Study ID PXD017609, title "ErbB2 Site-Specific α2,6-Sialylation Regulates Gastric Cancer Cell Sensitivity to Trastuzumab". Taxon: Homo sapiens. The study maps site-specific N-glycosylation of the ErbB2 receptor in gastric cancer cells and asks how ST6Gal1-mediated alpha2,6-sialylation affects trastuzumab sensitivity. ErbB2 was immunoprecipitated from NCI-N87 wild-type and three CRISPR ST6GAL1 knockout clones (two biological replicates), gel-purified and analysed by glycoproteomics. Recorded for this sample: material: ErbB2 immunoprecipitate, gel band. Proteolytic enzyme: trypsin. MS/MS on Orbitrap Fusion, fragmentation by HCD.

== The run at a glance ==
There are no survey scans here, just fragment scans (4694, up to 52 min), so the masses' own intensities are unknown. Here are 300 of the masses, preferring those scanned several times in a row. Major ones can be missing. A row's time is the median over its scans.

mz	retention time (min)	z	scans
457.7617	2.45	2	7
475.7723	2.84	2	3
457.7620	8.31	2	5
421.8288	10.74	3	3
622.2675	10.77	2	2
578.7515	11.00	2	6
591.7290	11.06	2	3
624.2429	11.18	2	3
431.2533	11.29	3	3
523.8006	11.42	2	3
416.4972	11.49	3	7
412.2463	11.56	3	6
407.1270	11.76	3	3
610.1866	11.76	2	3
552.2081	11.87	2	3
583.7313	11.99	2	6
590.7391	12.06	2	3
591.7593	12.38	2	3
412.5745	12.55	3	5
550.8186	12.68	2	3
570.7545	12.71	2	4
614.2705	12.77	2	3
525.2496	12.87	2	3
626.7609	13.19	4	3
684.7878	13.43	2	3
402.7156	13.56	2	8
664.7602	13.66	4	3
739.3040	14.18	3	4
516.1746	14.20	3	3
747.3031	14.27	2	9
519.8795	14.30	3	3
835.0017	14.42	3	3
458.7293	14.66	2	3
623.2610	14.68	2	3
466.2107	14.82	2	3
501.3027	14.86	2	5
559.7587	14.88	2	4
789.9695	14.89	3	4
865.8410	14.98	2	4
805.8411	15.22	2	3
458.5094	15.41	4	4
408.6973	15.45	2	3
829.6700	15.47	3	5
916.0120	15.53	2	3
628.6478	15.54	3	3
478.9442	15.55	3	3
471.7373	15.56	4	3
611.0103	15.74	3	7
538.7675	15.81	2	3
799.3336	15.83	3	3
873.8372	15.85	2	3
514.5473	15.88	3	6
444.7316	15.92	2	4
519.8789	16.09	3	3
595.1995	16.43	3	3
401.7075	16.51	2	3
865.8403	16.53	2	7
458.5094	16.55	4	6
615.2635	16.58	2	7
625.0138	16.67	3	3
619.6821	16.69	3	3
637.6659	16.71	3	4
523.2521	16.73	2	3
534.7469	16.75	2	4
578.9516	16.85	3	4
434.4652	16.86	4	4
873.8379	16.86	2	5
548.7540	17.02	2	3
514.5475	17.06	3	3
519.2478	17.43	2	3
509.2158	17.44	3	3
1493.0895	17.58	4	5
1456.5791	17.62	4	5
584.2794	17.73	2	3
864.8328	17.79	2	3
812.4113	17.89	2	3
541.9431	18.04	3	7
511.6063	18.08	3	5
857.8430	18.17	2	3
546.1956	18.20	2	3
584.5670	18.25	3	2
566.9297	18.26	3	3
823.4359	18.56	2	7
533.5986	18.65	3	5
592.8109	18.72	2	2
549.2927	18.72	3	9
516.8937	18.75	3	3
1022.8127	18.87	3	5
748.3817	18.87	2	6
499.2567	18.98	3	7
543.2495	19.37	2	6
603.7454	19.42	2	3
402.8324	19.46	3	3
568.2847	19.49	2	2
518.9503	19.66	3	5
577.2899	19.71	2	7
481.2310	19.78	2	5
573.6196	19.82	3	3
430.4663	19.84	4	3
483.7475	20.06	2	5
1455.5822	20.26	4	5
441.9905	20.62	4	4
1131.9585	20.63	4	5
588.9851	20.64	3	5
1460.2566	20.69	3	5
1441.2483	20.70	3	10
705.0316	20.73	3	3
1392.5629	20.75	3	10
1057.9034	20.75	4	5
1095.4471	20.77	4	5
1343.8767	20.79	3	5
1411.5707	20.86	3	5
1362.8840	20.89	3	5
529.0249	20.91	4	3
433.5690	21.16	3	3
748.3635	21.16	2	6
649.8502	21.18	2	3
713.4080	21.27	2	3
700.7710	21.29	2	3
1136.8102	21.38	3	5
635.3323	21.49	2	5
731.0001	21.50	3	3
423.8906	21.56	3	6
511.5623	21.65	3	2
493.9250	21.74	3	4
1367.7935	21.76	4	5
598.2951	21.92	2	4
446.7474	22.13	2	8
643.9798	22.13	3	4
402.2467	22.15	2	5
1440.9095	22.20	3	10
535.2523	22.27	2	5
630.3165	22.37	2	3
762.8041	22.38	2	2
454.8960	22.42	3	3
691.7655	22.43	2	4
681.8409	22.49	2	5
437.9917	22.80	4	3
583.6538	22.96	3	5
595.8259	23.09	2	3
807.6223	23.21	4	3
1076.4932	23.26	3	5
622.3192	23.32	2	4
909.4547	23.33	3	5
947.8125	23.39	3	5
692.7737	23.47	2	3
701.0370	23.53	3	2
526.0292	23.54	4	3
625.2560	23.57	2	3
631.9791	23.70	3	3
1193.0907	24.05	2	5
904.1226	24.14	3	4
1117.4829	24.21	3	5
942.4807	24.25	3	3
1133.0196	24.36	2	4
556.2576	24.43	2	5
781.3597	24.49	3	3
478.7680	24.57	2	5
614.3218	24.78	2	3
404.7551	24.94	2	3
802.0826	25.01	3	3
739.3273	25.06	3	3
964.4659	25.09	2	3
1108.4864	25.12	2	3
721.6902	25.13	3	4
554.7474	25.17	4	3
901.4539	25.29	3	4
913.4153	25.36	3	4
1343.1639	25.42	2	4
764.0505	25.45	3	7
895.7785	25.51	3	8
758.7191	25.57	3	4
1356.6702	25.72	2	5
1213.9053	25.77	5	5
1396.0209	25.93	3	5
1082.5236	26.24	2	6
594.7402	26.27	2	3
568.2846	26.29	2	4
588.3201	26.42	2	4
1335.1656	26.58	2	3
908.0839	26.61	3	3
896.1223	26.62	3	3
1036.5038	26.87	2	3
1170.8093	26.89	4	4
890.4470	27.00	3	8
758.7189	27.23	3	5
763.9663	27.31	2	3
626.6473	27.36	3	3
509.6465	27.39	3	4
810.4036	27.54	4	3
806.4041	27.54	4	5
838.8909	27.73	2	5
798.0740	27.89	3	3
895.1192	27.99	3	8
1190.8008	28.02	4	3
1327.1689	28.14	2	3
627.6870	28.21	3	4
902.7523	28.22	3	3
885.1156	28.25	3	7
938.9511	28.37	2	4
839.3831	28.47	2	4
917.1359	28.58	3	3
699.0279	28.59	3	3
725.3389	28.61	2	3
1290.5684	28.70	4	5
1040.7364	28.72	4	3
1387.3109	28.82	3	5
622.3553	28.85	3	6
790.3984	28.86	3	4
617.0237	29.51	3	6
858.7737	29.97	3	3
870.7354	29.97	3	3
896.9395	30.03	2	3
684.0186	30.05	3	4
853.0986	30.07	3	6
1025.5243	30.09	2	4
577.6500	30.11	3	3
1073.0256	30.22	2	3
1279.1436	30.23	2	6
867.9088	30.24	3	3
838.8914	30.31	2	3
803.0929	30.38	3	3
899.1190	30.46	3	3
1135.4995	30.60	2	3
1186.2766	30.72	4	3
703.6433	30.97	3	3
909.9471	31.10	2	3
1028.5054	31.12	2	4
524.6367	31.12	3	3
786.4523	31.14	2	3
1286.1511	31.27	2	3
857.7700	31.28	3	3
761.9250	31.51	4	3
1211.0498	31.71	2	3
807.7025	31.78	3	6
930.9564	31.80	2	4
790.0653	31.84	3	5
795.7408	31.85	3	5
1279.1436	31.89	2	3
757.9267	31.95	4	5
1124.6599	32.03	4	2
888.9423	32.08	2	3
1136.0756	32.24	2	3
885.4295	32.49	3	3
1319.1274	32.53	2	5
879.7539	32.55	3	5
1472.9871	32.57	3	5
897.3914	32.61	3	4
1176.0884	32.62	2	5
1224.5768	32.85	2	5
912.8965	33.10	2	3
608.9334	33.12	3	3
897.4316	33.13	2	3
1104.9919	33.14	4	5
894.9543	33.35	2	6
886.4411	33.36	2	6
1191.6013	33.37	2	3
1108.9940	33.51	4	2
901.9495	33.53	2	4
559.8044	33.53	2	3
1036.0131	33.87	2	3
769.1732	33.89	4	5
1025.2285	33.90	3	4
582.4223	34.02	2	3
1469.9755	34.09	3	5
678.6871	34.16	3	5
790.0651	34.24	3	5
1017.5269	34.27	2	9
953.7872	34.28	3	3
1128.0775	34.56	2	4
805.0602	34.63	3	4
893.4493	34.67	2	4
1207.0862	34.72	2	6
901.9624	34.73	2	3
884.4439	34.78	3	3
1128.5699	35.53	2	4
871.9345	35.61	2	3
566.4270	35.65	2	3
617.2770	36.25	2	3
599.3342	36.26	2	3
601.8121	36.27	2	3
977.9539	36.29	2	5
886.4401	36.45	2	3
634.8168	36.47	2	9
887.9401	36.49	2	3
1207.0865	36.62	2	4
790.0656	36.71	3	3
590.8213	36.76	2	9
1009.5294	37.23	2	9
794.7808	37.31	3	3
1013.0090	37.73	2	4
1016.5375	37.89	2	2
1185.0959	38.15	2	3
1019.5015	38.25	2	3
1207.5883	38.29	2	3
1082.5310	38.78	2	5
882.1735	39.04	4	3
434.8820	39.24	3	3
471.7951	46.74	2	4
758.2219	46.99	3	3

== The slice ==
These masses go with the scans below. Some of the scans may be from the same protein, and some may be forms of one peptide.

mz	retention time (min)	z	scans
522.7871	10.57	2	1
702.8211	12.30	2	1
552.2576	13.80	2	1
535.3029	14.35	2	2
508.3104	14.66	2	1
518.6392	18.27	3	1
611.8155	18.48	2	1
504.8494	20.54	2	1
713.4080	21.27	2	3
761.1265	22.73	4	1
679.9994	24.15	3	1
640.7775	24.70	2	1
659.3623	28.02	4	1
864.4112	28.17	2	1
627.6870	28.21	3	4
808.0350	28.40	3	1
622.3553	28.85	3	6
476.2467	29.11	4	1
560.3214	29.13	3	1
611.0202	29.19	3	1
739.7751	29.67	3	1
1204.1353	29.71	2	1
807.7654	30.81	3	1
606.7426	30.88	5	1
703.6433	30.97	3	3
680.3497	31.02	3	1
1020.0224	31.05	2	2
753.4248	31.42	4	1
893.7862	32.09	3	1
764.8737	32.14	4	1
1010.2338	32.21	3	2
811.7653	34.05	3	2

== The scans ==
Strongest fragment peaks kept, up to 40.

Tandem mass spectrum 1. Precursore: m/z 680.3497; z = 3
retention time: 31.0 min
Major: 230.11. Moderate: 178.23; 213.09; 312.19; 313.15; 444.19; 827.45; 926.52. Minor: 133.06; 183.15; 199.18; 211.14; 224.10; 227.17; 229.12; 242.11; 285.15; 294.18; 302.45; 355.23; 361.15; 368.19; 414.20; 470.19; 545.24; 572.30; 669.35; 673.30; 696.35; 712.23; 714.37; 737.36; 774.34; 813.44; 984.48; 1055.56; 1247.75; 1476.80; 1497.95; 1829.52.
Sequence: LLQETELVEPLTPSGAMPN, near certain
Source protein: Receptor tyrosine-protein kinase erbB-2 (ERBB2, P04626)
What each peak is: 133.06: y_1, 230.11: y_2, 361.15: y_3, 673.30: y_7, 774.34: y_8, 984.48: y_10, 227.17: b_2, 355.23: b_3, 714.37: b_6, 827.45: b_7, 926.52: b_8, 1055.56: b_9, 213.09: y_2-NH3, 696.35: b_6-H2O, 199.18: a_2, 183.15: PL-CO internal, 211.14: PL internal, 224.10: PSG-H2O internal, 229.12: VE internal, 242.11: PSG internal, 294.18: PLT-H2O internal, 312.19: PLT internal, 313.15: PSGA internal, 444.19: PSGAM internal

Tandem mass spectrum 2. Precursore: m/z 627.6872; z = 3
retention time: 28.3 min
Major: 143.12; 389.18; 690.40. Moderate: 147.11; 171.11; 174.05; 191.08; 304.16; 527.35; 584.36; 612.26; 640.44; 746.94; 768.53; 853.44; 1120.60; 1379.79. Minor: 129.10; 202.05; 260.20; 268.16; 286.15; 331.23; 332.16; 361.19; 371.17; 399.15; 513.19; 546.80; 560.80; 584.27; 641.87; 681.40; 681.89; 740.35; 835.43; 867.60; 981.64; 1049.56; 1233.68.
Sequence: GIW(diox)IPDGENVKIPVAIK, very likely
Source protein: Receptor tyrosine-protein kinase erbB-2 (ERBB2, P04626)
What each peak is: 147.11: y_1, 260.20: y_2, 331.23: y_3, 527.35: y_5, 640.44: y_6, 768.53: y_7, 867.60: y_8, 981.64: y_9, 584.36: y_11++, 641.87: y_12++, 1379.79: y_13, 690.40: y_13++, 746.94: y_14++, 171.11: b_2, 389.18: b_3, 129.10: y_1-H2O, 681.40: y_13-H2O++, 371.17: b_3-H2O, 143.12: a_2, 361.19: a_3, 268.16: PVA internal, 304.16: IW(diox)-CO internal, 332.16: IW(diox) internal, 399.15: PDGE internal, 513.19: PDGEN internal, 612.26: PDGENV internal, 681.89: y_13-H2O++ 13C

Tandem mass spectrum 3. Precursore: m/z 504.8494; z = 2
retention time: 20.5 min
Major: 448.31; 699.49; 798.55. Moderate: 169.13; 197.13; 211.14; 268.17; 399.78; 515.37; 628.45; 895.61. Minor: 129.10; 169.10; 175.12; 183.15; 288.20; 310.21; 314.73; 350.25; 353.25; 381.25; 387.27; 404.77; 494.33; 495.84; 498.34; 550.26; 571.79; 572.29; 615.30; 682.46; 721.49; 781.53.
Sequence: IPVAIKVLR, near certain
Source protein: Receptor tyrosine-protein kinase erbB-2 (ERBB2, P04626)
What each peak is: 175.12: y_1, 288.20: y_2, 387.27: y_3, 515.37: y_4, 628.45: y_5, 314.73: y_5++, 699.49: y_6, 350.25: y_6++, 798.55: y_7, 399.78: y_7++, 895.61: y_8, 448.31: y_8++, 211.14: b_2, 310.21: b_3, 381.25: b_4, 494.33: b_5, 721.49: b_7, 498.34: y_4-NH3, 682.46: y_6-NH3, 781.53: y_7-NH3, 183.15: a_2, 353.25: a_4, 495.84: precursor-H2O++, 169.13: PV-CO internal, 197.13: PV internal, 268.17: PVA internal

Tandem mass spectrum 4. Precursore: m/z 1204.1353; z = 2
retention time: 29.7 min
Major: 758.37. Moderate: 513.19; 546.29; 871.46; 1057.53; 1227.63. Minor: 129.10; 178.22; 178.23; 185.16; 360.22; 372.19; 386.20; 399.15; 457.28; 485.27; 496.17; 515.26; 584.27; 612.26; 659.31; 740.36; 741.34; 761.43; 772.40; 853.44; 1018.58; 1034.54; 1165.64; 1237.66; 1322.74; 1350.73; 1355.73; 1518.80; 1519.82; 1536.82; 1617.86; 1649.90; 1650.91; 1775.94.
Sequence: VLGSGAFGTVYKGIWIPDGENVK, near certain
Source protein: Receptor tyrosine-protein kinase erbB-2 (ERBB2, P04626)
What each peak is: 360.22: y_3, 546.29: y_5, 758.37: y_7, 871.46: y_8, 1057.53: y_9, 1227.63: y_11, 1355.73: y_12, 1518.80: y_13, 1617.86: y_14, 1775.94: y_16, 485.27: b_6, 1237.66: b_13, 1350.73: b_14, 1536.82: b_15, 1649.90: b_16, 129.10: y_1-H2O, 740.36: y_7-H2O, 741.34: y_7-NH3, 853.44: y_8-H2O, 772.40: b_9-H2O, 1034.54: b_11-H2O, 185.16: a_2, 457.28: a_6, 1322.74: a_14, 399.15: PDGE internal, 513.19: PDGEN internal, 612.26: PDGENV internal, 1519.82: y_13 13C, 1650.91: b_16 13C

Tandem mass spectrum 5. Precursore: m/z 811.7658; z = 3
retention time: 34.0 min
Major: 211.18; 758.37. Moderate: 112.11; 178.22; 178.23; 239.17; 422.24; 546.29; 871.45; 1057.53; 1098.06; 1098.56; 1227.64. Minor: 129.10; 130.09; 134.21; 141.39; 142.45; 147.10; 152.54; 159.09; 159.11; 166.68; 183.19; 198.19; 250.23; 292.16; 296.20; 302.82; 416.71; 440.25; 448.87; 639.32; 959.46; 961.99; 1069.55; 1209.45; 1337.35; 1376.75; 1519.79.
Sequence: (+26)-VLGSGAFGTVYKGIWIPDGENVK, long shot
Source protein: Receptor tyrosine-protein kinase erbB-2 (ERBB2, P04626), if the peptide is right
What each peak is: 546.29: y_5, 758.37: y_7, 871.45: y_8, 1057.53: y_9, 1227.64: y_11, 961.99: y_17++, 1069.55: y_20++, 1098.06: y_21++, 239.17: b_2, 296.20: b_3, 440.25: b_5, 1376.75: b_14, 129.10: y_1-H2O, 130.09: y_1-NH3, 422.24: b_5-H2O, 211.18: a_2, 292.16: YK internal, 159.09: imm. W

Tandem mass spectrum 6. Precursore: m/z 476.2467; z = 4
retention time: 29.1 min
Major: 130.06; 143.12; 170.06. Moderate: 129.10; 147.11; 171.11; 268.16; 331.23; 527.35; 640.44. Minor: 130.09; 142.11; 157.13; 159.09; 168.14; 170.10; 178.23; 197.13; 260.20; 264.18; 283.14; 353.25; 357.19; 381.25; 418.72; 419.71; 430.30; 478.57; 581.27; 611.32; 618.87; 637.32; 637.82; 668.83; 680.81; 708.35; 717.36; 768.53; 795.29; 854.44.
Relative to scan 2, this peptide measures about 20.92 Da heavier. The peaks in common include scan 2's b_2, y_1, y_2, y_3, y_5, y_6 and y_7.
Sequence: GIWIPDGENVKIPVAIK with an iron(III) ion in place of three protons (+52.911 Da); the site is not settled, very likely
Source protein: Receptor tyrosine-protein kinase erbB-2 (ERBB2, P04626)
What each peak is: 147.11: y_1, 260.20: y_2, 331.23: y_3, 430.30: y_4, 527.35: y_5, 264.18: y_5++, 640.44: y_6, 768.53: y_7, 171.11: b_2, 357.19: b_3, 129.10: y_1-H2O, 130.09: y_1-NH3, 143.12: a_2, 268.16: PVA internal, 381.25: IPVA internal, 159.09: imm. W

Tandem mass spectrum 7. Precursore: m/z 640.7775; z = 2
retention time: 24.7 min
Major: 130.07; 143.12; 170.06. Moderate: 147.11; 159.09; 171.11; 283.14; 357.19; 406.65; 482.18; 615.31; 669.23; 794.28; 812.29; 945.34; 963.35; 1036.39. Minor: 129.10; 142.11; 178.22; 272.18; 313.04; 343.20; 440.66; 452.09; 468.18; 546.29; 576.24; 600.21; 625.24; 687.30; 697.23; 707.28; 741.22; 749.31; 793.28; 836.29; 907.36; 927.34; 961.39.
Sequence: GIWIPDGENVK with an iron(III) ion in place of three protons (+52.911 Da) (unlocalised), toss-up
Source protein: Receptor tyrosine-protein kinase erbB-2 (ERBB2, P04626), if the peptide is right
What each peak is: 147.11: y_1, 546.29: y_5, 171.11: b_2, 357.19: b_3, 129.10: y_1-H2O, 343.20: y_3-NH3, 793.28: y_7-H2O, 143.12: a_2, 159.09: imm. W

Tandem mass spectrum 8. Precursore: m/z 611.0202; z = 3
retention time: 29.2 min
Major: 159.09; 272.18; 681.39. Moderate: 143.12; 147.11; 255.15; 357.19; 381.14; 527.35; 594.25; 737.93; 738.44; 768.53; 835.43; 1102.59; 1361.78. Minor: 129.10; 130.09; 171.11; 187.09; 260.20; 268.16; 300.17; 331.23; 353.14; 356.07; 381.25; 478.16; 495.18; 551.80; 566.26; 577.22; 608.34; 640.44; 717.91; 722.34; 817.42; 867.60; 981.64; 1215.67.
Relative to scan 2, this peptide measures about 50.00 Da lighter. The peaks in common include scan 2's y_1, y_2, y_3, y_5, y_6, y_7, y_8 and y_9.
Sequence: GIWIPD(-h2o)GENVKIPVAIK, toss-up; alternatively GIWIPDGE(-h2o)NVKIPVAIK, long shot
These differ only in where the modification sits.
Source protein: Receptor tyrosine-protein kinase erbB-2 (ERBB2, P04626)
What each peak is, taking the likeliest candidate: 147.11: y_1, 260.20: y_2, 331.23: y_3, 527.35: y_5, 640.44: y_6, 768.53: y_7, 867.60: y_8, 981.64: y_9, 1361.78: y_13, 681.39: y_13++, 737.93: y_14++, 171.11: b_2, 357.19: b_3, 129.10: y_1-H2O, 130.09: y_1-NH3, 143.12: a_2, 268.16: PVA internal, 272.18: IW-CO internal, 300.17: IW internal, 381.14: PD(-h2o)GE internal, 381.25: IPVA internal, 495.18: PD(-h2o)GEN internal, 594.25: PD(-h2o)GENV internal, 159.09: imm. W, 738.44: y_14++ 13C

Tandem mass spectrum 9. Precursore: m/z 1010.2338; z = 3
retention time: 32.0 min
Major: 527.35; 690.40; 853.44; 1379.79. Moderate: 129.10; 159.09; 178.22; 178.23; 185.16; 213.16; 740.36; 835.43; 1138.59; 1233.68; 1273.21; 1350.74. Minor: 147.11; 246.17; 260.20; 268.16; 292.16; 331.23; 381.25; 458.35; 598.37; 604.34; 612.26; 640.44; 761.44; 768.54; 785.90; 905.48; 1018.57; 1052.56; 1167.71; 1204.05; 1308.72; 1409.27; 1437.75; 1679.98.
Against scan 4, this peptide measures about 621.42 Da heavier. Shared peaks include scan 4's b_14. Moved by the same mass: that scan's y_5 to 1167.71 (y_11 here), y_7 to 1379.79 (y_13 here).
Sequence: VLGSGAFGTVYKGIWIPDGENVKIPVAIK, very likely
Source protein: Receptor tyrosine-protein kinase erbB-2 (ERBB2, P04626)
What each peak is: 147.11: y_1, 260.20: y_2, 331.23: y_3, 527.35: y_5, 640.44: y_6, 768.54: y_7, 1167.71: y_11, 1379.79: y_13, 690.40: y_13++, 213.16: b_2, 1350.74: b_14, 129.10: y_1-H2O, 185.16: a_2, 268.16: PVA internal, 292.16: YK internal, 381.25: IPVA internal, 612.26: PDGENV internal, 159.09: imm. W

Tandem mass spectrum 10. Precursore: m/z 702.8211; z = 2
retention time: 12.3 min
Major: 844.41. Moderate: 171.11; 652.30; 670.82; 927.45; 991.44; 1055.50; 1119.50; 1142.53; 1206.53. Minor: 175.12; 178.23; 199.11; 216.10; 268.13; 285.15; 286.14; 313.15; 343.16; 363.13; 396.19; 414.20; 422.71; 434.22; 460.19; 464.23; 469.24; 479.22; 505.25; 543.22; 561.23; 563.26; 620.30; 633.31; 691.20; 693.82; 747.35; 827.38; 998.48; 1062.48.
Sequence: TPSGAM(ox)PNQAQMR, near certain
Source protein: Receptor tyrosine-protein kinase erbB-2 (ERBB2, P04626)
What each peak is: 175.12: y_1, 434.22: y_3, 505.25: y_4, 633.31: y_5, 747.35: y_6, 844.41: y_7, 422.71: y_7++, 991.44: y_8, 1062.48: y_9, 1119.50: y_10, 1206.53: y_11, 652.30: y_12++, 199.11: b_2, 286.14: b_3, 343.16: b_4, 414.20: b_5, 561.23: b_6, 827.38: y_7-NH3, 927.45: y_8-CH4SO, 998.48: y_9-CH4SO, 1055.50: y_10-CH4SO, 1142.53: y_11-CH4SO, 620.30: y_12-CH4SO++, 268.13: b_3-H2O, 396.19: b_5-H2O, 543.22: b_6-H2O, 171.11: a_2, 670.82: precursor-CH4SO++, 693.82: precursor-H2O++, 216.10: SGA internal, 313.15: PSGA internal, 363.13: SGAM(ox) internal, 460.19: PSGAM(ox) internal

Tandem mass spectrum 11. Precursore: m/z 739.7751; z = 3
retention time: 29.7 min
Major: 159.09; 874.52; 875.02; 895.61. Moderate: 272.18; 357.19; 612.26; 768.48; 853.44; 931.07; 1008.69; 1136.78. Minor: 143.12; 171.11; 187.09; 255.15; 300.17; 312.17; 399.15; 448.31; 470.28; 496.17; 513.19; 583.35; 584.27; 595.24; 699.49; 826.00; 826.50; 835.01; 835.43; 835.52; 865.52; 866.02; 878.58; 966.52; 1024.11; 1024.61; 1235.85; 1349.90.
Relative to scan 3, the neutral mass is about 1208.62 Da heavier. Recurring here: scan 3's y_6, y_8 and y_8++.
Sequence: GIWIPDGENVKIPVAIKVLR, near certain
Source protein: Receptor tyrosine-protein kinase erbB-2 (ERBB2, P04626)
What each peak is: 699.49: y_6, 895.61: y_8, 448.31: y_8++, 1008.69: y_9, 1136.78: y_10, 1235.85: y_11, 1349.90: y_12, 768.48: y_14++, 826.00: y_15++, 874.52: y_16++, 931.07: y_17++, 1024.11: y_18++, 171.11: b_2, 357.19: b_3, 470.28: b_4, 878.58: y_8-NH3, 865.52: y_16-H2O++, 866.02: y_16-NH3++, 143.12: a_2, 272.18: IW-CO internal, 300.17: IW internal, 399.15: PDGE internal, 513.19: PDGEN internal, 612.26: PDGENV internal, 159.09: imm. W, 875.02: y_16++ 13C, 1024.61: y_18++ 13C

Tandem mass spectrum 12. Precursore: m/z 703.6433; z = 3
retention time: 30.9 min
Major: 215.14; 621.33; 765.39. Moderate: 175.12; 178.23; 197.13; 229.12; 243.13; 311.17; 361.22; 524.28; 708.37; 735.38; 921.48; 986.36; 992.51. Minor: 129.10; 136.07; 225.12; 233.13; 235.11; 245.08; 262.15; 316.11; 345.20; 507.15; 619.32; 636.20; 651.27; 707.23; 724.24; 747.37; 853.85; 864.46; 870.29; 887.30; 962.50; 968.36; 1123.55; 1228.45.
Sequence: EILDEAYVMAGVGSPYVSR + an iron(III) ion in place of three protons (+52.911 Da) (site open), very likely
Source protein: Receptor tyrosine-protein kinase erbB-2 (ERBB2, P04626)
What each peak is: 175.12: y_1, 262.15: y_2, 361.22: y_3, 524.28: y_4, 621.33: y_5, 311.17: y_5++, 708.37: y_6, 765.39: y_7, 864.46: y_8, 921.48: y_9, 992.51: y_10, 1123.55: y_11, 243.13: b_2, 724.24: b_6, 887.30: b_7, 986.36: b_8, 225.12: b_2-H2O, 968.36: b_8-H2O, 215.14: a_2, 235.11: AY internal, 136.07: imm. Y

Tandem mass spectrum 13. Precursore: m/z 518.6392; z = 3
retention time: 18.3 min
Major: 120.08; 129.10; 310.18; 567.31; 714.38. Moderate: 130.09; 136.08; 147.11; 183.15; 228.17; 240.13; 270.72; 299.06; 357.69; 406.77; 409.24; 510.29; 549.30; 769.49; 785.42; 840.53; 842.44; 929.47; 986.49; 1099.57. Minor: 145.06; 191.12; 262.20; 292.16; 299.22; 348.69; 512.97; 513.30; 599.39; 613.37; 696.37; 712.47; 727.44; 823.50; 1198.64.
Sequence: KVKVLGSGAFGTVYK, near certain
Source protein: Receptor tyrosine-protein kinase erbB-2 (ERBB2, P04626)
What each peak is: 147.11: y_1, 310.18: y_2, 409.24: y_3, 510.29: y_4, 567.31: y_5, 714.38: y_6, 357.69: y_6++, 785.42: y_7, 842.44: y_8, 929.47: y_9, 986.49: y_10, 1099.57: y_11, 1198.64: y_12, 228.17: b_2, 712.47: b_7, 769.49: b_8, 840.53: b_9, 129.10: y_1-H2O, 130.09: y_1-NH3, 292.16: y_2-H2O, 549.30: y_5-H2O, 696.37: y_6-H2O, 348.69: y_6-H2O++, 823.50: b_9-NH3, 512.97: precursor-NH3+++, 145.06: GS internal, 120.08: imm. F, 136.08: imm. Y, 513.30: precursor-NH3+++ 13C

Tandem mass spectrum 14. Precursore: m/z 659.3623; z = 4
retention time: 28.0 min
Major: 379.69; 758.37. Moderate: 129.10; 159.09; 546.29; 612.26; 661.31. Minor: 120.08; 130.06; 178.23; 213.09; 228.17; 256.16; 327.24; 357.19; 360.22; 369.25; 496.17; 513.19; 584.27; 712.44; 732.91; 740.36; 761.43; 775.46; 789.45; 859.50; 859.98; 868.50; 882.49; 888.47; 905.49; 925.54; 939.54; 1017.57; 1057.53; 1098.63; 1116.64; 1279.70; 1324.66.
Compared with scan 4, the neutral mass is about 227.16 Da heavier. Shared peaks include that scan's y_3, y_5, y_7 and y_9. Moved by the same mass: scan 4's b_6 to 712.44 (b_8 here).
Sequence: VKVLGSGAFGTVYKGIWIPDGENVK, near certain
Source protein: Receptor tyrosine-protein kinase erbB-2 (ERBB2, P04626)
What each peak is: 360.22: y_3, 546.29: y_5, 661.31: y_6, 758.37: y_7, 379.69: y_7++, 1057.53: y_9, 888.47: y_16++, 228.17: b_2, 327.24: b_3, 712.44: b_8, 859.50: b_9, 1017.57: b_11, 1116.64: b_12, 1279.70: b_13, 732.91: b_15++, 789.45: b_16++, 882.49: b_17++, 129.10: y_1-H2O, 740.36: y_7-H2O, 1098.63: b_12-H2O, 213.09: PD internal, 357.19: GIW internal, 513.19: PDGEN internal, 612.26: PDGENV internal, 120.08: imm. F, 159.09: imm. W

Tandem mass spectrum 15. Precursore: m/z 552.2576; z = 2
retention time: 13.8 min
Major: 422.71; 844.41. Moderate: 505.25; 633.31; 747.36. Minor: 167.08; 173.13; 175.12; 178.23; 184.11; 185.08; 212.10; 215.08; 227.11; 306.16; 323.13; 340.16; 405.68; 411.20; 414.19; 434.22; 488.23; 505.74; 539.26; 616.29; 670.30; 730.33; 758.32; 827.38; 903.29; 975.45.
Compared with scan 10, the neutral mass is about 301.13 Da lighter. The peaks in common include scan 10's y_1, y_3, y_4, y_5, y_6, y_7 and y_7++.
Sequence: GAMPNQAQMR, near certain
Source protein: Receptor tyrosine-protein kinase erbB-2 (ERBB2, P04626)
What each peak is: 175.12: y_1, 306.16: y_2, 434.22: y_3, 505.25: y_4, 633.31: y_5, 747.36: y_6, 844.41: y_7, 422.71: y_7++, 975.45: y_8, 488.23: y_8++, 670.30: b_7, 616.29: y_5-NH3, 730.33: y_6-NH3, 827.38: y_7-NH3, 414.19: y_7-NH3++, 184.11: PN-CO internal, 212.10: PN internal, 340.16: PNQ internal, 411.20: PNQA internal, 539.26: PNQAQ internal

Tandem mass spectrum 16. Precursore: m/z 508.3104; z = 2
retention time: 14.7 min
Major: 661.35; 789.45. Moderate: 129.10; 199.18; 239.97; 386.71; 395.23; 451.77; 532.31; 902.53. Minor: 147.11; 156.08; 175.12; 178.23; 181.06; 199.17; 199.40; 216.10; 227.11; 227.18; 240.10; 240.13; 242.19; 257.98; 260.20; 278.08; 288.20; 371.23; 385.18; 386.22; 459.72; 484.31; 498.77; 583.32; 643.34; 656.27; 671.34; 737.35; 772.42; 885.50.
Sequence: ILKETE(me)LR, very likely
Source protein: Receptor tyrosine-protein kinase erbB-2 (ERBB2, P04626)
What each peak is: 175.12: y_1, 288.20: y_2, 532.31: y_4, 661.35: y_5, 789.45: y_6, 395.23: y_6++, 902.53: y_7, 451.77: y_7++, 227.18: b_2, 484.31: b_4, 643.34: y_5-H2O, 772.42: y_6-NH3, 386.22: y_6-H2O++, 386.71: y_6-NH3++, 885.50: y_7-NH3, 199.18: a_2, 242.19: LK internal, 371.23: LKE internal

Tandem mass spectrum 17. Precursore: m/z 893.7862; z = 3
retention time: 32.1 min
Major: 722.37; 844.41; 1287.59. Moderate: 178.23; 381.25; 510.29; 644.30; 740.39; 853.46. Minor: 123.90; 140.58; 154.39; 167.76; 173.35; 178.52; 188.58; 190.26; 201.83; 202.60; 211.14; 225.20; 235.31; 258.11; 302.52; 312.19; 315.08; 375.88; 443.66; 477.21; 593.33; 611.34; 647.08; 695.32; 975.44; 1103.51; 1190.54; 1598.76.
Sequence: (+26)-LLQETELVEPLTPSGAMPNQAQMR, toss-up
Source protein: Receptor tyrosine-protein kinase erbB-2 (ERBB2, P04626), if the peptide is right
What each peak is: 844.41: y_7, 975.44: y_8, 1103.51: y_10, 1190.54: y_11, 1287.59: y_12, 644.30: y_12++, 1598.76: y_15, 381.25: b_3, 510.29: b_4, 611.34: b_5, 740.39: b_6, 853.46: b_7, 593.33: b_5-H2O, 722.37: b_6-H2O, 225.20: a_2, 211.14: PL internal, 258.11: QE internal, 312.19: PLT internal

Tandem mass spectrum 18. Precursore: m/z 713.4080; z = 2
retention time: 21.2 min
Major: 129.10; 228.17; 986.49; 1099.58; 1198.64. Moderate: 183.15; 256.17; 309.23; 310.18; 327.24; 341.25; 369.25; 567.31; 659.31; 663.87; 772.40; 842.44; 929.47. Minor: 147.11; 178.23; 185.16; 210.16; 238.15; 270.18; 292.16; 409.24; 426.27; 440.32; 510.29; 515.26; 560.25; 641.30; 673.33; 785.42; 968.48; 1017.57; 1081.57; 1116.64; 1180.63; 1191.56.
Relative to scan 13, the neutral mass is about 128.09 Da lighter. Recurring here: scan 13's y_4, y_5, y_7, y_8, y_9, y_10, y_11 and y_12.
Sequence: VKVLGSGAFGTVYK, near certain
Source protein: Receptor tyrosine-protein kinase erbB-2 (ERBB2, P04626) (or a close relative)
What each peak is: 147.11: y_1, 310.18: y_2, 409.24: y_3, 510.29: y_4, 567.31: y_5, 785.42: y_7, 842.44: y_8, 929.47: y_9, 986.49: y_10, 1099.58: y_11, 1198.64: y_12, 663.87: y_13++, 228.17: b_2, 327.24: b_3, 440.32: b_4, 1017.57: b_11, 1116.64: b_12, 129.10: y_1-H2O, 292.16: y_2-H2O, 968.48: y_10-H2O, 1081.57: y_11-H2O, 1180.63: y_12-H2O, 210.16: b_2-H2O, 309.23: b_3-H2O, 270.18: VLG internal, 341.25: KVL internal

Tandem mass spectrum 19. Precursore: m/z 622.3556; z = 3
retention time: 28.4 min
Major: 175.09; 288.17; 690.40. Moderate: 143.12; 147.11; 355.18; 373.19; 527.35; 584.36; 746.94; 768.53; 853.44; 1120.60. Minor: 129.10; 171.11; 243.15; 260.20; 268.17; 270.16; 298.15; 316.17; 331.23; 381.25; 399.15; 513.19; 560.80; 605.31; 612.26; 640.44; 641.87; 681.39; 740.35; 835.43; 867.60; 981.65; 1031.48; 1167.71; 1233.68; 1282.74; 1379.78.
Compared with scan 2, this peptide measures about 15.99 Da lighter. Shared peaks include scan 2's y_7, y_8, y_9, y_11++, y_12++, y_13, y_13++ and y_14++. Shifted by that mass: scan 2's b_3 to 373.19.
Sequence: GIW(ox)IPDGENVKIPVAIK, very likely
Source protein: Receptor tyrosine-protein kinase erbB-2 (ERBB2, P04626)
What each peak is: 147.11: y_1, 260.20: y_2, 331.23: y_3, 527.35: y_5, 640.44: y_6, 768.53: y_7, 867.60: y_8, 981.65: y_9, 1167.71: y_11, 584.36: y_11++, 1282.74: y_12, 641.87: y_12++, 1379.78: y_13, 690.40: y_13++, 746.94: y_14++, 171.11: b_2, 373.19: b_3, 129.10: y_1-H2O, 681.39: y_13-H2O++, 355.18: b_3-H2O, 143.12: a_2, 268.17: PVA internal, 288.17: IW(ox)-CO internal, 316.17: IW(ox) internal, 381.25: IPVA internal, 399.15: PDGE internal, 513.19: PDGEN internal, 612.26: PDGENV internal

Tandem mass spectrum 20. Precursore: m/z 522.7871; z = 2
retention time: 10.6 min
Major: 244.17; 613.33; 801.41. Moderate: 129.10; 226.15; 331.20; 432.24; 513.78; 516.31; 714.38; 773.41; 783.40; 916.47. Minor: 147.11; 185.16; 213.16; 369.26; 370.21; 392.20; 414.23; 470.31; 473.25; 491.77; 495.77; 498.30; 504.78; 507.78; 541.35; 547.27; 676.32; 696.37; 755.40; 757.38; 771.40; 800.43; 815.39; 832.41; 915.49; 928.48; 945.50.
Sequence: VLREN(deam)TSPK, near certain
Source protein: Receptor tyrosine-protein kinase erbB-2 (ERBB2, P04626)
What each peak is: 147.11: y_1, 244.17: y_2, 331.20: y_3, 432.24: y_4, 547.27: y_5, 676.32: y_6, 832.41: y_7, 945.50: y_8, 473.25: y_8++, 213.16: b_2, 369.26: b_3, 498.30: b_4, 613.33: b_5, 714.38: b_6, 801.41: b_7, 129.10: y_1-H2O, 226.15: y_2-H2O, 414.23: y_4-H2O, 815.39: y_7-NH3, 928.48: y_8-NH3, 696.37: b_6-H2O, 783.40: b_7-H2O, 392.20: b_7-H2O++, 185.16: a_2, 470.31: a_4, 773.41: a_7, 513.78: precursor-H2O++

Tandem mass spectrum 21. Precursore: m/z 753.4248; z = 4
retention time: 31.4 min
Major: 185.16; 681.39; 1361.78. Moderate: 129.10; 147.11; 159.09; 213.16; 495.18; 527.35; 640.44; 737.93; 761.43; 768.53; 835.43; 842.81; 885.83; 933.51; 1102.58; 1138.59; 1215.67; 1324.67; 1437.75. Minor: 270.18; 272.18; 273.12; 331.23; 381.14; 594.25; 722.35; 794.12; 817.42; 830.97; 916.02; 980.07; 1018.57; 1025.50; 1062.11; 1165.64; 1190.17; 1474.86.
Against scan 9, the neutral mass is about 18.01 Da lighter. Shared peaks include scan 9's b_2, y_1, y_3, y_5, y_6 and y_7. Moved by the same mass, divided by the ion's charge: scan 9's y_13 to 1361.78, y_13++ to 681.39.
Sequence: VLGSGAFGTVYKGIWIPD(-h2o)GENVKIPVAIK, toss-up; alternatively VLGSGAFGTVYKGIWIPDGE(-h2o)NVKIPVAIK, long shot
These differ only in where the modification sits.
Source protein: Receptor tyrosine-protein kinase erbB-2 (ERBB2, P04626)
What each peak is, taking the likeliest candidate: 147.11: y_1, 331.23: y_3, 527.35: y_5, 640.44: y_6, 768.53: y_7, 1361.78: y_13, 681.39: y_13++, 1474.86: y_14, 737.93: y_14++, 830.97: y_15++, 916.02: y_17++, 980.07: y_18++, 1190.17: y_22++, 842.81: y_23+++, 933.51: y_27+++, 213.16: b_2, 270.18: b_3, 129.10: y_1-H2O, 185.16: a_2, 273.12: GSGA internal, 381.14: PD(-h2o)GE internal, 495.18: PD(-h2o)GEN internal, 594.25: PD(-h2o)GENV internal, 159.09: imm. W

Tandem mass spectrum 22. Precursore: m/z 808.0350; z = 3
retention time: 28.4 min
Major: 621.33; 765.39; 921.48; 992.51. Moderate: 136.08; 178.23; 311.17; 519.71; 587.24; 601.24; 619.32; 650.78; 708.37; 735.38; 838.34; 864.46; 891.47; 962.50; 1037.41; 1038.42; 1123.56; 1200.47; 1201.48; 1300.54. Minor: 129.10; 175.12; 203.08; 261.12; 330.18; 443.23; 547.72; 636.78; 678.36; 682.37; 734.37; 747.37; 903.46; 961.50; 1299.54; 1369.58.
Against scan 12, this peptide measures about 313.18 Da heavier. Shared peaks include scan 12's y_5, y_5++, y_6, y_7, y_8, y_9, y_10 and y_11. Moved by the same mass: that scan's b_6 to 1037.41 (b_9 here), b_7 to 1200.47 (b_10 here), b_8 to 1299.54 (b_11 here).
Sequence: ANKEILDEAYVMAGVGSPYVSR + an iron(III) ion in place of three protons (+52.911 Da) (site open), very likely
Source protein: Receptor tyrosine-protein kinase erbB-2 (ERBB2, P04626)
What each peak is: 175.12: y_1, 621.33: y_5, 311.17: y_5++, 708.37: y_6, 765.39: y_7, 864.46: y_8, 921.48: y_9, 992.51: y_10, 1123.56: y_11, 443.23: b_4, 1037.41: b_9, 1200.47: b_10, 1299.54: b_11, 747.37: y_7-H2O, 903.46: y_9-H2O, 203.08: MA internal, 261.12: PY internal, 136.08: imm. Y, 1038.42: b_9 13C, 1201.48: b_10 13C

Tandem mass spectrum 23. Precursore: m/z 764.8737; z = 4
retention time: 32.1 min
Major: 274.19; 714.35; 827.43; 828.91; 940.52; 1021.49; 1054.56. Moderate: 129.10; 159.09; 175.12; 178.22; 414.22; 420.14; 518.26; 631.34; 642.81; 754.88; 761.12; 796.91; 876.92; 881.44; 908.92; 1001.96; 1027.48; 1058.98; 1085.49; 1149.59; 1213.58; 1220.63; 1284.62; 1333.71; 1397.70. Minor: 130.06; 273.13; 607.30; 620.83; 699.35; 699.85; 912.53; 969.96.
Sequence: GRLGSQDLLNWC(cam)MQIAKGM(ox)SYLEDVR, near certain
Source protein: Receptor tyrosine-protein kinase erbB-2 (ERBB2, P04626)
What each peak is: 175.12: y_1, 274.19: y_2, 518.26: y_4, 631.34: y_5, 881.44: y_7, 1085.49: y_9, 1213.58: y_10, 607.30: y_10++, 1284.62: y_11, 642.81: y_11++, 1397.70: y_12, 699.35: y_12++, 828.91: y_14++, 908.92: y_15++, 1001.96: y_16++, 1058.98: y_17++, 714.35: b_7, 827.43: b_8, 414.22: b_8++, 940.52: b_9, 1054.56: b_10, 620.83: b_11++, 1021.49: y_9-CH4SO, 1149.59: y_10-CH4SO, 1220.63: y_11-CH4SO, 1333.71: y_12-CH4SO, 754.88: y_13-NH3++, 796.91: y_14-CH4SO++, 876.92: y_15-CH4SO++, 969.96: y_16-CH4SO++, 912.53: a_9, 420.14: C(cam)MQ internal, 159.09: imm. W, 699.85: y_12++ 13C

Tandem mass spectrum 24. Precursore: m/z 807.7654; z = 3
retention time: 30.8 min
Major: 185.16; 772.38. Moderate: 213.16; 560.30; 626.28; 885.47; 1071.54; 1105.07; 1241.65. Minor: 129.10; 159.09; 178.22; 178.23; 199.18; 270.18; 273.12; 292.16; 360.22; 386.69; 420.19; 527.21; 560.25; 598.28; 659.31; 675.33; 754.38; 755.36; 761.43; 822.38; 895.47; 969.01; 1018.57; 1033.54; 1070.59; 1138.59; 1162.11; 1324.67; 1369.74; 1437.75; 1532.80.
Against scan 4, the neutral mass is about 14.02 Da heavier. The peaks in common include that scan's y_3. Shifted by that mass: scan 4's y_5 to 560.30, y_7 to 772.38, y_8 to 885.47, y_9 to 1071.54, y_11 to 1241.65.
Sequence: VLGSGAFGTVYKGIWIPDGE(me)NVK, very likely
Source protein: Receptor tyrosine-protein kinase erbB-2 (ERBB2, P04626)
What each peak is: 360.22: y_3, 560.30: y_5, 675.33: y_6, 772.38: y_7, 386.69: y_7++, 885.47: y_8, 1071.54: y_9, 1241.65: y_11, 1369.74: y_12, 1532.80: y_13, 895.47: y_16++, 969.01: y_17++, 1105.07: y_21++, 213.16: b_2, 270.18: b_3, 129.10: y_1-H2O, 754.38: y_7-H2O, 755.36: y_7-NH3, 185.16: a_2, 273.12: GSGA internal, 292.16: YK internal, 527.21: PDGE(me)N internal, 626.28: PDGE(me)NV internal, 159.09: imm. W

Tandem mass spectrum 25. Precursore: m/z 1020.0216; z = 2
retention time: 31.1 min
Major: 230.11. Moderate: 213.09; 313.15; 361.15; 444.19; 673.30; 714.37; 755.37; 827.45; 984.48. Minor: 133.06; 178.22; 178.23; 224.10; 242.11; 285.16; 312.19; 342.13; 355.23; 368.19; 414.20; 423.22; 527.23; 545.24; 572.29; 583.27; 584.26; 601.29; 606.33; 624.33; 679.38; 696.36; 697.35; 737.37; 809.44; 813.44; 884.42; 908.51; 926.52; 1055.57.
Same neutral mass as scan 1, at another charge and at about the same time. Shared peaks include that scan's b_7, b_8, b_9, y_1, y_2, y_3, y_7 and y_10.
Sequence: LLQETELVEPLTPSGAMPN, near certain
Source protein: Receptor tyrosine-protein kinase erbB-2 (ERBB2, P04626)
What each peak is: 133.06: y_1, 230.11: y_2, 361.15: y_3, 673.30: y_7, 984.48: y_10, 355.23: b_3, 714.37: b_6, 827.45: b_7, 926.52: b_8, 1055.57: b_9, 213.09: y_2-NH3, 696.36: b_6-H2O, 809.44: b_7-H2O, 908.51: b_8-H2O, 224.10: PSG-H2O internal, 242.11: PSG internal, 312.19: PLT internal, 313.15: PSGA internal, 444.19: PSGAM internal

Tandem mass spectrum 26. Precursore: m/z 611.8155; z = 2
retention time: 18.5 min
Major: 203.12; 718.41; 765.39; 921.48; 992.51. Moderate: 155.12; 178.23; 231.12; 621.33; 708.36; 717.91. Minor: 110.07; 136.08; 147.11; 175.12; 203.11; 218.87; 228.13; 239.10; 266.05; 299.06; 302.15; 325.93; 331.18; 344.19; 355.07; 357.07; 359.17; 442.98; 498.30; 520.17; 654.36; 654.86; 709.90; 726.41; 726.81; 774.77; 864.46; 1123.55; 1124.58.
Compared with scan 12, this peptide measures about 886.29 Da lighter. The peaks in common include scan 12's y_1, y_5, y_6, y_7, y_8, y_9, y_10 and y_11.
Sequence: VMAGVGSPYVSR, near certain
Source protein: Receptor tyrosine-protein kinase erbB-2 (ERBB2, P04626)
What each peak is: 175.12: y_1, 621.33: y_5, 708.36: y_6, 765.39: y_7, 864.46: y_8, 921.48: y_9, 992.51: y_10, 1123.55: y_11, 231.12: b_2, 302.15: b_3, 359.17: b_4, 344.19: y_3-NH3, 203.12: a_2, 331.18: a_4, 228.13: AGV internal, 136.08: imm. Y

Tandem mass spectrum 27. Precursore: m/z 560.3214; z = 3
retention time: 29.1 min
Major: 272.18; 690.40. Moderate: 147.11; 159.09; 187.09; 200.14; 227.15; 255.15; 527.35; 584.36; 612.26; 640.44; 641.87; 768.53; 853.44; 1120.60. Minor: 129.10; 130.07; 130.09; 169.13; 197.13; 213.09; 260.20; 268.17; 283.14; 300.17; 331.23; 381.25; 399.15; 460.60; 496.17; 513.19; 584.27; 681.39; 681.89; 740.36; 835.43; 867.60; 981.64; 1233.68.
Against scan 9, the neutral mass is about 1349.74 Da lighter. Shared peaks include that scan's y_1, y_2, y_3, y_5, y_6, y_7 and y_13++.
Sequence: WIPDGENVKIPVAIK, near certain
Source protein: Receptor tyrosine-protein kinase erbB-2 (ERBB2, P04626)
What each peak is: 147.11: y_1, 260.20: y_2, 331.23: y_3, 527.35: y_5, 640.44: y_6, 768.53: y_7, 867.60: y_8, 981.64: y_9, 584.36: y_11++, 641.87: y_12++, 690.40: y_13++, 460.60: y_13+++, 300.17: b_2, 129.10: y_1-H2O, 130.09: y_1-NH3, 681.39: y_13-H2O++, 681.89: y_13-NH3++, 272.18: a_2, 169.13: PV-CO internal, 197.13: PV internal, 213.09: PD internal, 268.17: PVA internal, 381.25: IPVA internal, 399.15: PDGE internal, 513.19: PDGEN internal, 612.26: PDGENV internal, 159.09: imm. W

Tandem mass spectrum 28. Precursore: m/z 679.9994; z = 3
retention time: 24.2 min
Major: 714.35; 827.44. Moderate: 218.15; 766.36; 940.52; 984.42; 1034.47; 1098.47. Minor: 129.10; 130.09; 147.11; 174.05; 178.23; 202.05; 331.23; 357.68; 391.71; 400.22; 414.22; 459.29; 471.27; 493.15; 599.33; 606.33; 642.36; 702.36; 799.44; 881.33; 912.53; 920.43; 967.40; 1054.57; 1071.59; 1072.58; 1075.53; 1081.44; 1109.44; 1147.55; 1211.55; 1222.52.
Compared with scan 23, this peptide measures about 1018.49 Da lighter. The peaks in common include that scan's b_7, b_8, b_8++, b_9 and b_10.
Sequence: GRLGSQDLLNW(diox)C(cam)M(ox)QIAK, very likely
Source protein: Receptor tyrosine-protein kinase erbB-2 (ERBB2, P04626)
What each peak is: 147.11: y_1, 218.15: y_2, 331.23: y_3, 459.29: y_4, 606.33: y_5, 766.36: y_6, 984.42: y_7, 1098.47: y_8, 1211.55: y_9, 471.27: b_5, 599.33: b_6, 714.35: b_7, 357.68: b_7++, 827.44: b_8, 414.22: b_8++, 940.52: b_9, 1054.57: b_10, 129.10: y_1-H2O, 130.09: y_1-NH3, 702.36: y_6-CH4SO, 920.43: y_7-CH4SO, 967.40: y_7-NH3, 1034.47: y_8-CH4SO, 1081.44: y_8-NH3, 1147.55: y_9-CH4SO, 799.44: a_8, 912.53: a_9, 493.15: NW(diox)C(cam) internal

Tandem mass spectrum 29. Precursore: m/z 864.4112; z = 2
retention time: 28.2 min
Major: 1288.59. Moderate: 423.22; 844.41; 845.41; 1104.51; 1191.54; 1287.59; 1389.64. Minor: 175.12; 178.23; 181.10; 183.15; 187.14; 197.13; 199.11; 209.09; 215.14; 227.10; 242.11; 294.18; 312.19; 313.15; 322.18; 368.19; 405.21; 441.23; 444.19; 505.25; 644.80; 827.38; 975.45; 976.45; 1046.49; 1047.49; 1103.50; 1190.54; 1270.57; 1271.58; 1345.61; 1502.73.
Relative to scan 15, this peptide measures about 624.31 Da heavier. The peaks in common include scan 15's y_1, y_4, y_7 and y_8.
Sequence: EPLTPSGAMPNQAQMR, near certain
Source protein: Receptor tyrosine-protein kinase erbB-2 (ERBB2, P04626)
What each peak is: 175.12: y_1, 505.25: y_4, 844.41: y_7, 975.45: y_8, 1046.49: y_9, 1103.50: y_10, 1190.54: y_11, 1287.59: y_12, 227.10: b_2, 441.23: b_4, 827.38: y_7-NH3, 1270.57: y_12-NH3, 209.09: b_2-H2O, 322.18: b_3-H2O, 423.22: b_4-H2O, 199.11: a_2, 312.19: a_3, 242.11: PSG internal, 313.15: PSGA internal, 444.19: PSGAM internal, 845.41: y_7 13C, 1271.58: y_12-NH3 13C

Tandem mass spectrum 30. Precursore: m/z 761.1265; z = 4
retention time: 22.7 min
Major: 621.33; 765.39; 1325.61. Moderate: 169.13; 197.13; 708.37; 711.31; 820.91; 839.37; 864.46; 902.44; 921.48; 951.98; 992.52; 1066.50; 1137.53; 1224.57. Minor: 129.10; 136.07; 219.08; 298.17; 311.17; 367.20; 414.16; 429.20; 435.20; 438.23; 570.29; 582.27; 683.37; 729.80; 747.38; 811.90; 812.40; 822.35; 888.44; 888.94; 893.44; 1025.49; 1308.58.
Relative to scan 26, this peptide measures about 1818.86 Da heavier. The peaks in common include scan 26's y_5, y_6, y_7, y_8, y_9 and y_10.
Sequence: ENTSPKANKEILDEAYVM(ox)AGVGSPYVSR, very likely
Source protein: Receptor tyrosine-protein kinase erbB-2 (ERBB2, P04626)
What each peak is: 621.33: y_5, 311.17: y_5++, 708.37: y_6, 765.39: y_7, 864.46: y_8, 921.48: y_9, 992.52: y_10, 820.91: b_15++, 902.44: b_16++, 951.98: b_17++, 1025.49: b_18++, 747.38: y_7-H2O, 414.16: b_4-H2O, 811.90: b_15-H2O++, 893.44: b_16-H2O++, 219.08: M(ox)A internal, 429.20: LDEA internal, 136.07: imm. Y, 812.40: b_15-H2O++ 13C

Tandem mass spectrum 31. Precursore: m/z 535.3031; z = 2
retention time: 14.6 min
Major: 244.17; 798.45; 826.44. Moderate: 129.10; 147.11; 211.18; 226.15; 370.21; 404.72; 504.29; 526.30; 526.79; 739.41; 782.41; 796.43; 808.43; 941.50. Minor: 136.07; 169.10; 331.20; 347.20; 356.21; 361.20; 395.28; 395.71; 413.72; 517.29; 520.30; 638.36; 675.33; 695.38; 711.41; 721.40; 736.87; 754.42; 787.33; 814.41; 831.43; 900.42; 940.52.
Against scan 20, this peptide measures about 25.03 Da heavier. The peaks in common include scan 20's y_1, y_2 and y_3. Moved by the same mass: that scan's b_5 to 638.36, b_6 to 739.41, b_7 to 826.44.
Sequence: (+26)-VLRENTSPK, very likely
Source protein: Receptor tyrosine-protein kinase erbB-2 (ERBB2, P04626)
What each peak is: 147.11: y_1, 244.17: y_2, 331.20: y_3, 675.33: y_6, 831.43: y_7, 395.28: b_3, 638.36: b_5, 739.41: b_6, 370.21: b_6++, 826.44: b_7, 413.72: b_7++, 129.10: y_1-H2O, 226.15: y_2-H2O, 814.41: y_7-NH3, 721.40: b_6-H2O, 361.20: b_6-H2O++, 808.43: b_7-H2O, 404.72: b_7-H2O++, 211.18: a_2, 711.41: a_6, 798.45: a_7, 526.30: precursor-H2O++, 526.79: precursor-NH3++

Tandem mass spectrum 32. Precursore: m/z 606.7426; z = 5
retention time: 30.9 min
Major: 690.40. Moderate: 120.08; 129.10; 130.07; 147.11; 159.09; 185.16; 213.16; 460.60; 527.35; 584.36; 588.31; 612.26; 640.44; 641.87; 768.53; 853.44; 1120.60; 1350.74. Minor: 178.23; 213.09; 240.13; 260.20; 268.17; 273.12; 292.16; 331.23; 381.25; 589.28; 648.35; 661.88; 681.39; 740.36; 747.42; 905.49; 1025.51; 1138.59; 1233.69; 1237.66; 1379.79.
Sequence: VLGSGAFGTVYKGIWIPDGENVKIPVAIK with an M+1 precursor, very likely
Source protein: Receptor tyrosine-protein kinase erbB-2 (ERBB2, P04626)
What each peak is: 147.11: y_1, 260.20: y_2, 331.23: y_3, 527.35: y_5, 640.44: y_6, 768.53: y_7, 584.36: y_11++, 641.87: y_12++, 1379.79: y_13, 690.40: y_13++, 460.60: y_13+++, 213.16: b_2, 1237.66: b_13, 1350.74: b_14, 129.10: y_1-H2O, 681.39: y_13-H2O++, 185.16: a_2, 213.09: PD internal, 268.17: PVA internal, 273.12: GSGA internal, 292.16: YK internal, 381.25: IPVA internal, 612.26: PDGENV internal, 120.08: imm. F, 159.09: imm. W

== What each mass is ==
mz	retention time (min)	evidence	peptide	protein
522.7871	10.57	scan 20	VLREN(deam)TSPK	ERBB2
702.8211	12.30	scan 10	TPSGAM(ox)PNQAQMR	ERBB2
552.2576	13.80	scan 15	GAMPNQAQMR	ERBB2
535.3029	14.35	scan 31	(+26)-VLRENTSPK	ERBB2
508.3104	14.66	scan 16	ILKETE(me)LR	ERBB2
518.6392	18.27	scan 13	KVKVLGSGAFGTVYK	ERBB2
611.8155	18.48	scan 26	VMAGVGSPYVSR	ERBB2
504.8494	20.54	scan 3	IPVAIKVLR	ERBB2
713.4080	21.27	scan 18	VKVLGSGAFGTVYK	ERBB2 (or a close relative)
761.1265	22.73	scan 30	ENTSPKANKEILDEAYVM(ox)AGVGSPYVSR	ERBB2
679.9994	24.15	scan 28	GRLGSQDLLNW(diox)C(cam)M(ox)QIAK	ERBB2
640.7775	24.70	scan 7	GIWIPDGENVK plus an iron(III) ion in place of three protons (+52.911 Da), site not determined (only a guess)	ERBB2, if the peptide is right
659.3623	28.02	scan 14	VKVLGSGAFGTVYKGIWIPDGENVK	ERBB2
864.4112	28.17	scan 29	EPLTPSGAMPNQAQMR	ERBB2
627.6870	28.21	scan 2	GIW(diox)IPDGENVKIPVAIK	ERBB2
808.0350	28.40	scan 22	ANKEILDEAYVMAGVGSPYVSR and an iron(III) ion in place of three protons (+52.911 Da), position not fixed by the fragments	ERBB2
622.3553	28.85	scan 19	GIW(ox)IPDGENVKIPVAIK	ERBB2
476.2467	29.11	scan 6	GIWIPDGENVKIPVAIK, carrying an iron(III) ion in place of three protons (+52.911 Da) at an undetermined site	ERBB2
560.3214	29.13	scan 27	WIPDGENVKIPVAIK	ERBB2
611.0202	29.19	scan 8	GIWIPD(-h2o)GENVKIPVAIK (site uncertain)	ERBB2
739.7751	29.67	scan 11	GIWIPDGENVKIPVAIKVLR	ERBB2
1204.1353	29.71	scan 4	VLGSGAFGTVYKGIWIPDGENVK	ERBB2
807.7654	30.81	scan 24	VLGSGAFGTVYKGIWIPDGE(me)NVK	ERBB2
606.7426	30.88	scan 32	VLGSGAFGTVYKGIWIPDGENVKIPVAIK with an M+1 precursor	ERBB2
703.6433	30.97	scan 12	EILDEAYVMAGVGSPYVSR plus an iron(III) ion in place of three protons (+52.911 Da), site not determined	ERBB2
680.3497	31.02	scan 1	LLQETELVEPLTPSGAMPN	ERBB2
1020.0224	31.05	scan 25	LLQETELVEPLTPSGAMPN	ERBB2
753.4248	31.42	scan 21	VLGSGAFGTVYKGIWIPD(-h2o)GENVKIPVAIK (site uncertain)	ERBB2
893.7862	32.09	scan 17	(+26)-LLQETELVEPLTPSGAMPNQAQMR (only a guess)	ERBB2, if the peptide is right
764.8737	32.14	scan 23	GRLGSQDLLNWC(cam)MQIAKGM(ox)SYLEDVR	ERBB2
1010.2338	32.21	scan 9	VLGSGAFGTVYKGIWIPDGENVKIPVAIK	ERBB2
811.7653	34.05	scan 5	(+26)-VLGSGAFGTVYKGIWIPDGENVK (only a guess)	ERBB2, if the peptide is right

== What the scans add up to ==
- Scans 1, 2, 3, 4, 6, 8, 9, 10, 11, 12, 13, 14, 15, 16, 18, 19, 20, 21, 22, 23, 24, 25, 26, 27, 28, 29, 30, 31 and 32: 21 peptides of Receptor tyrosine-protein kinase erbB-2 (ERBB2, P04626). These scans cover residues 690-784 and 815-840 of its 1255 residues. 1 of the peptides could also come from a close relative. Scans 5, 7 and 17 may belong here too.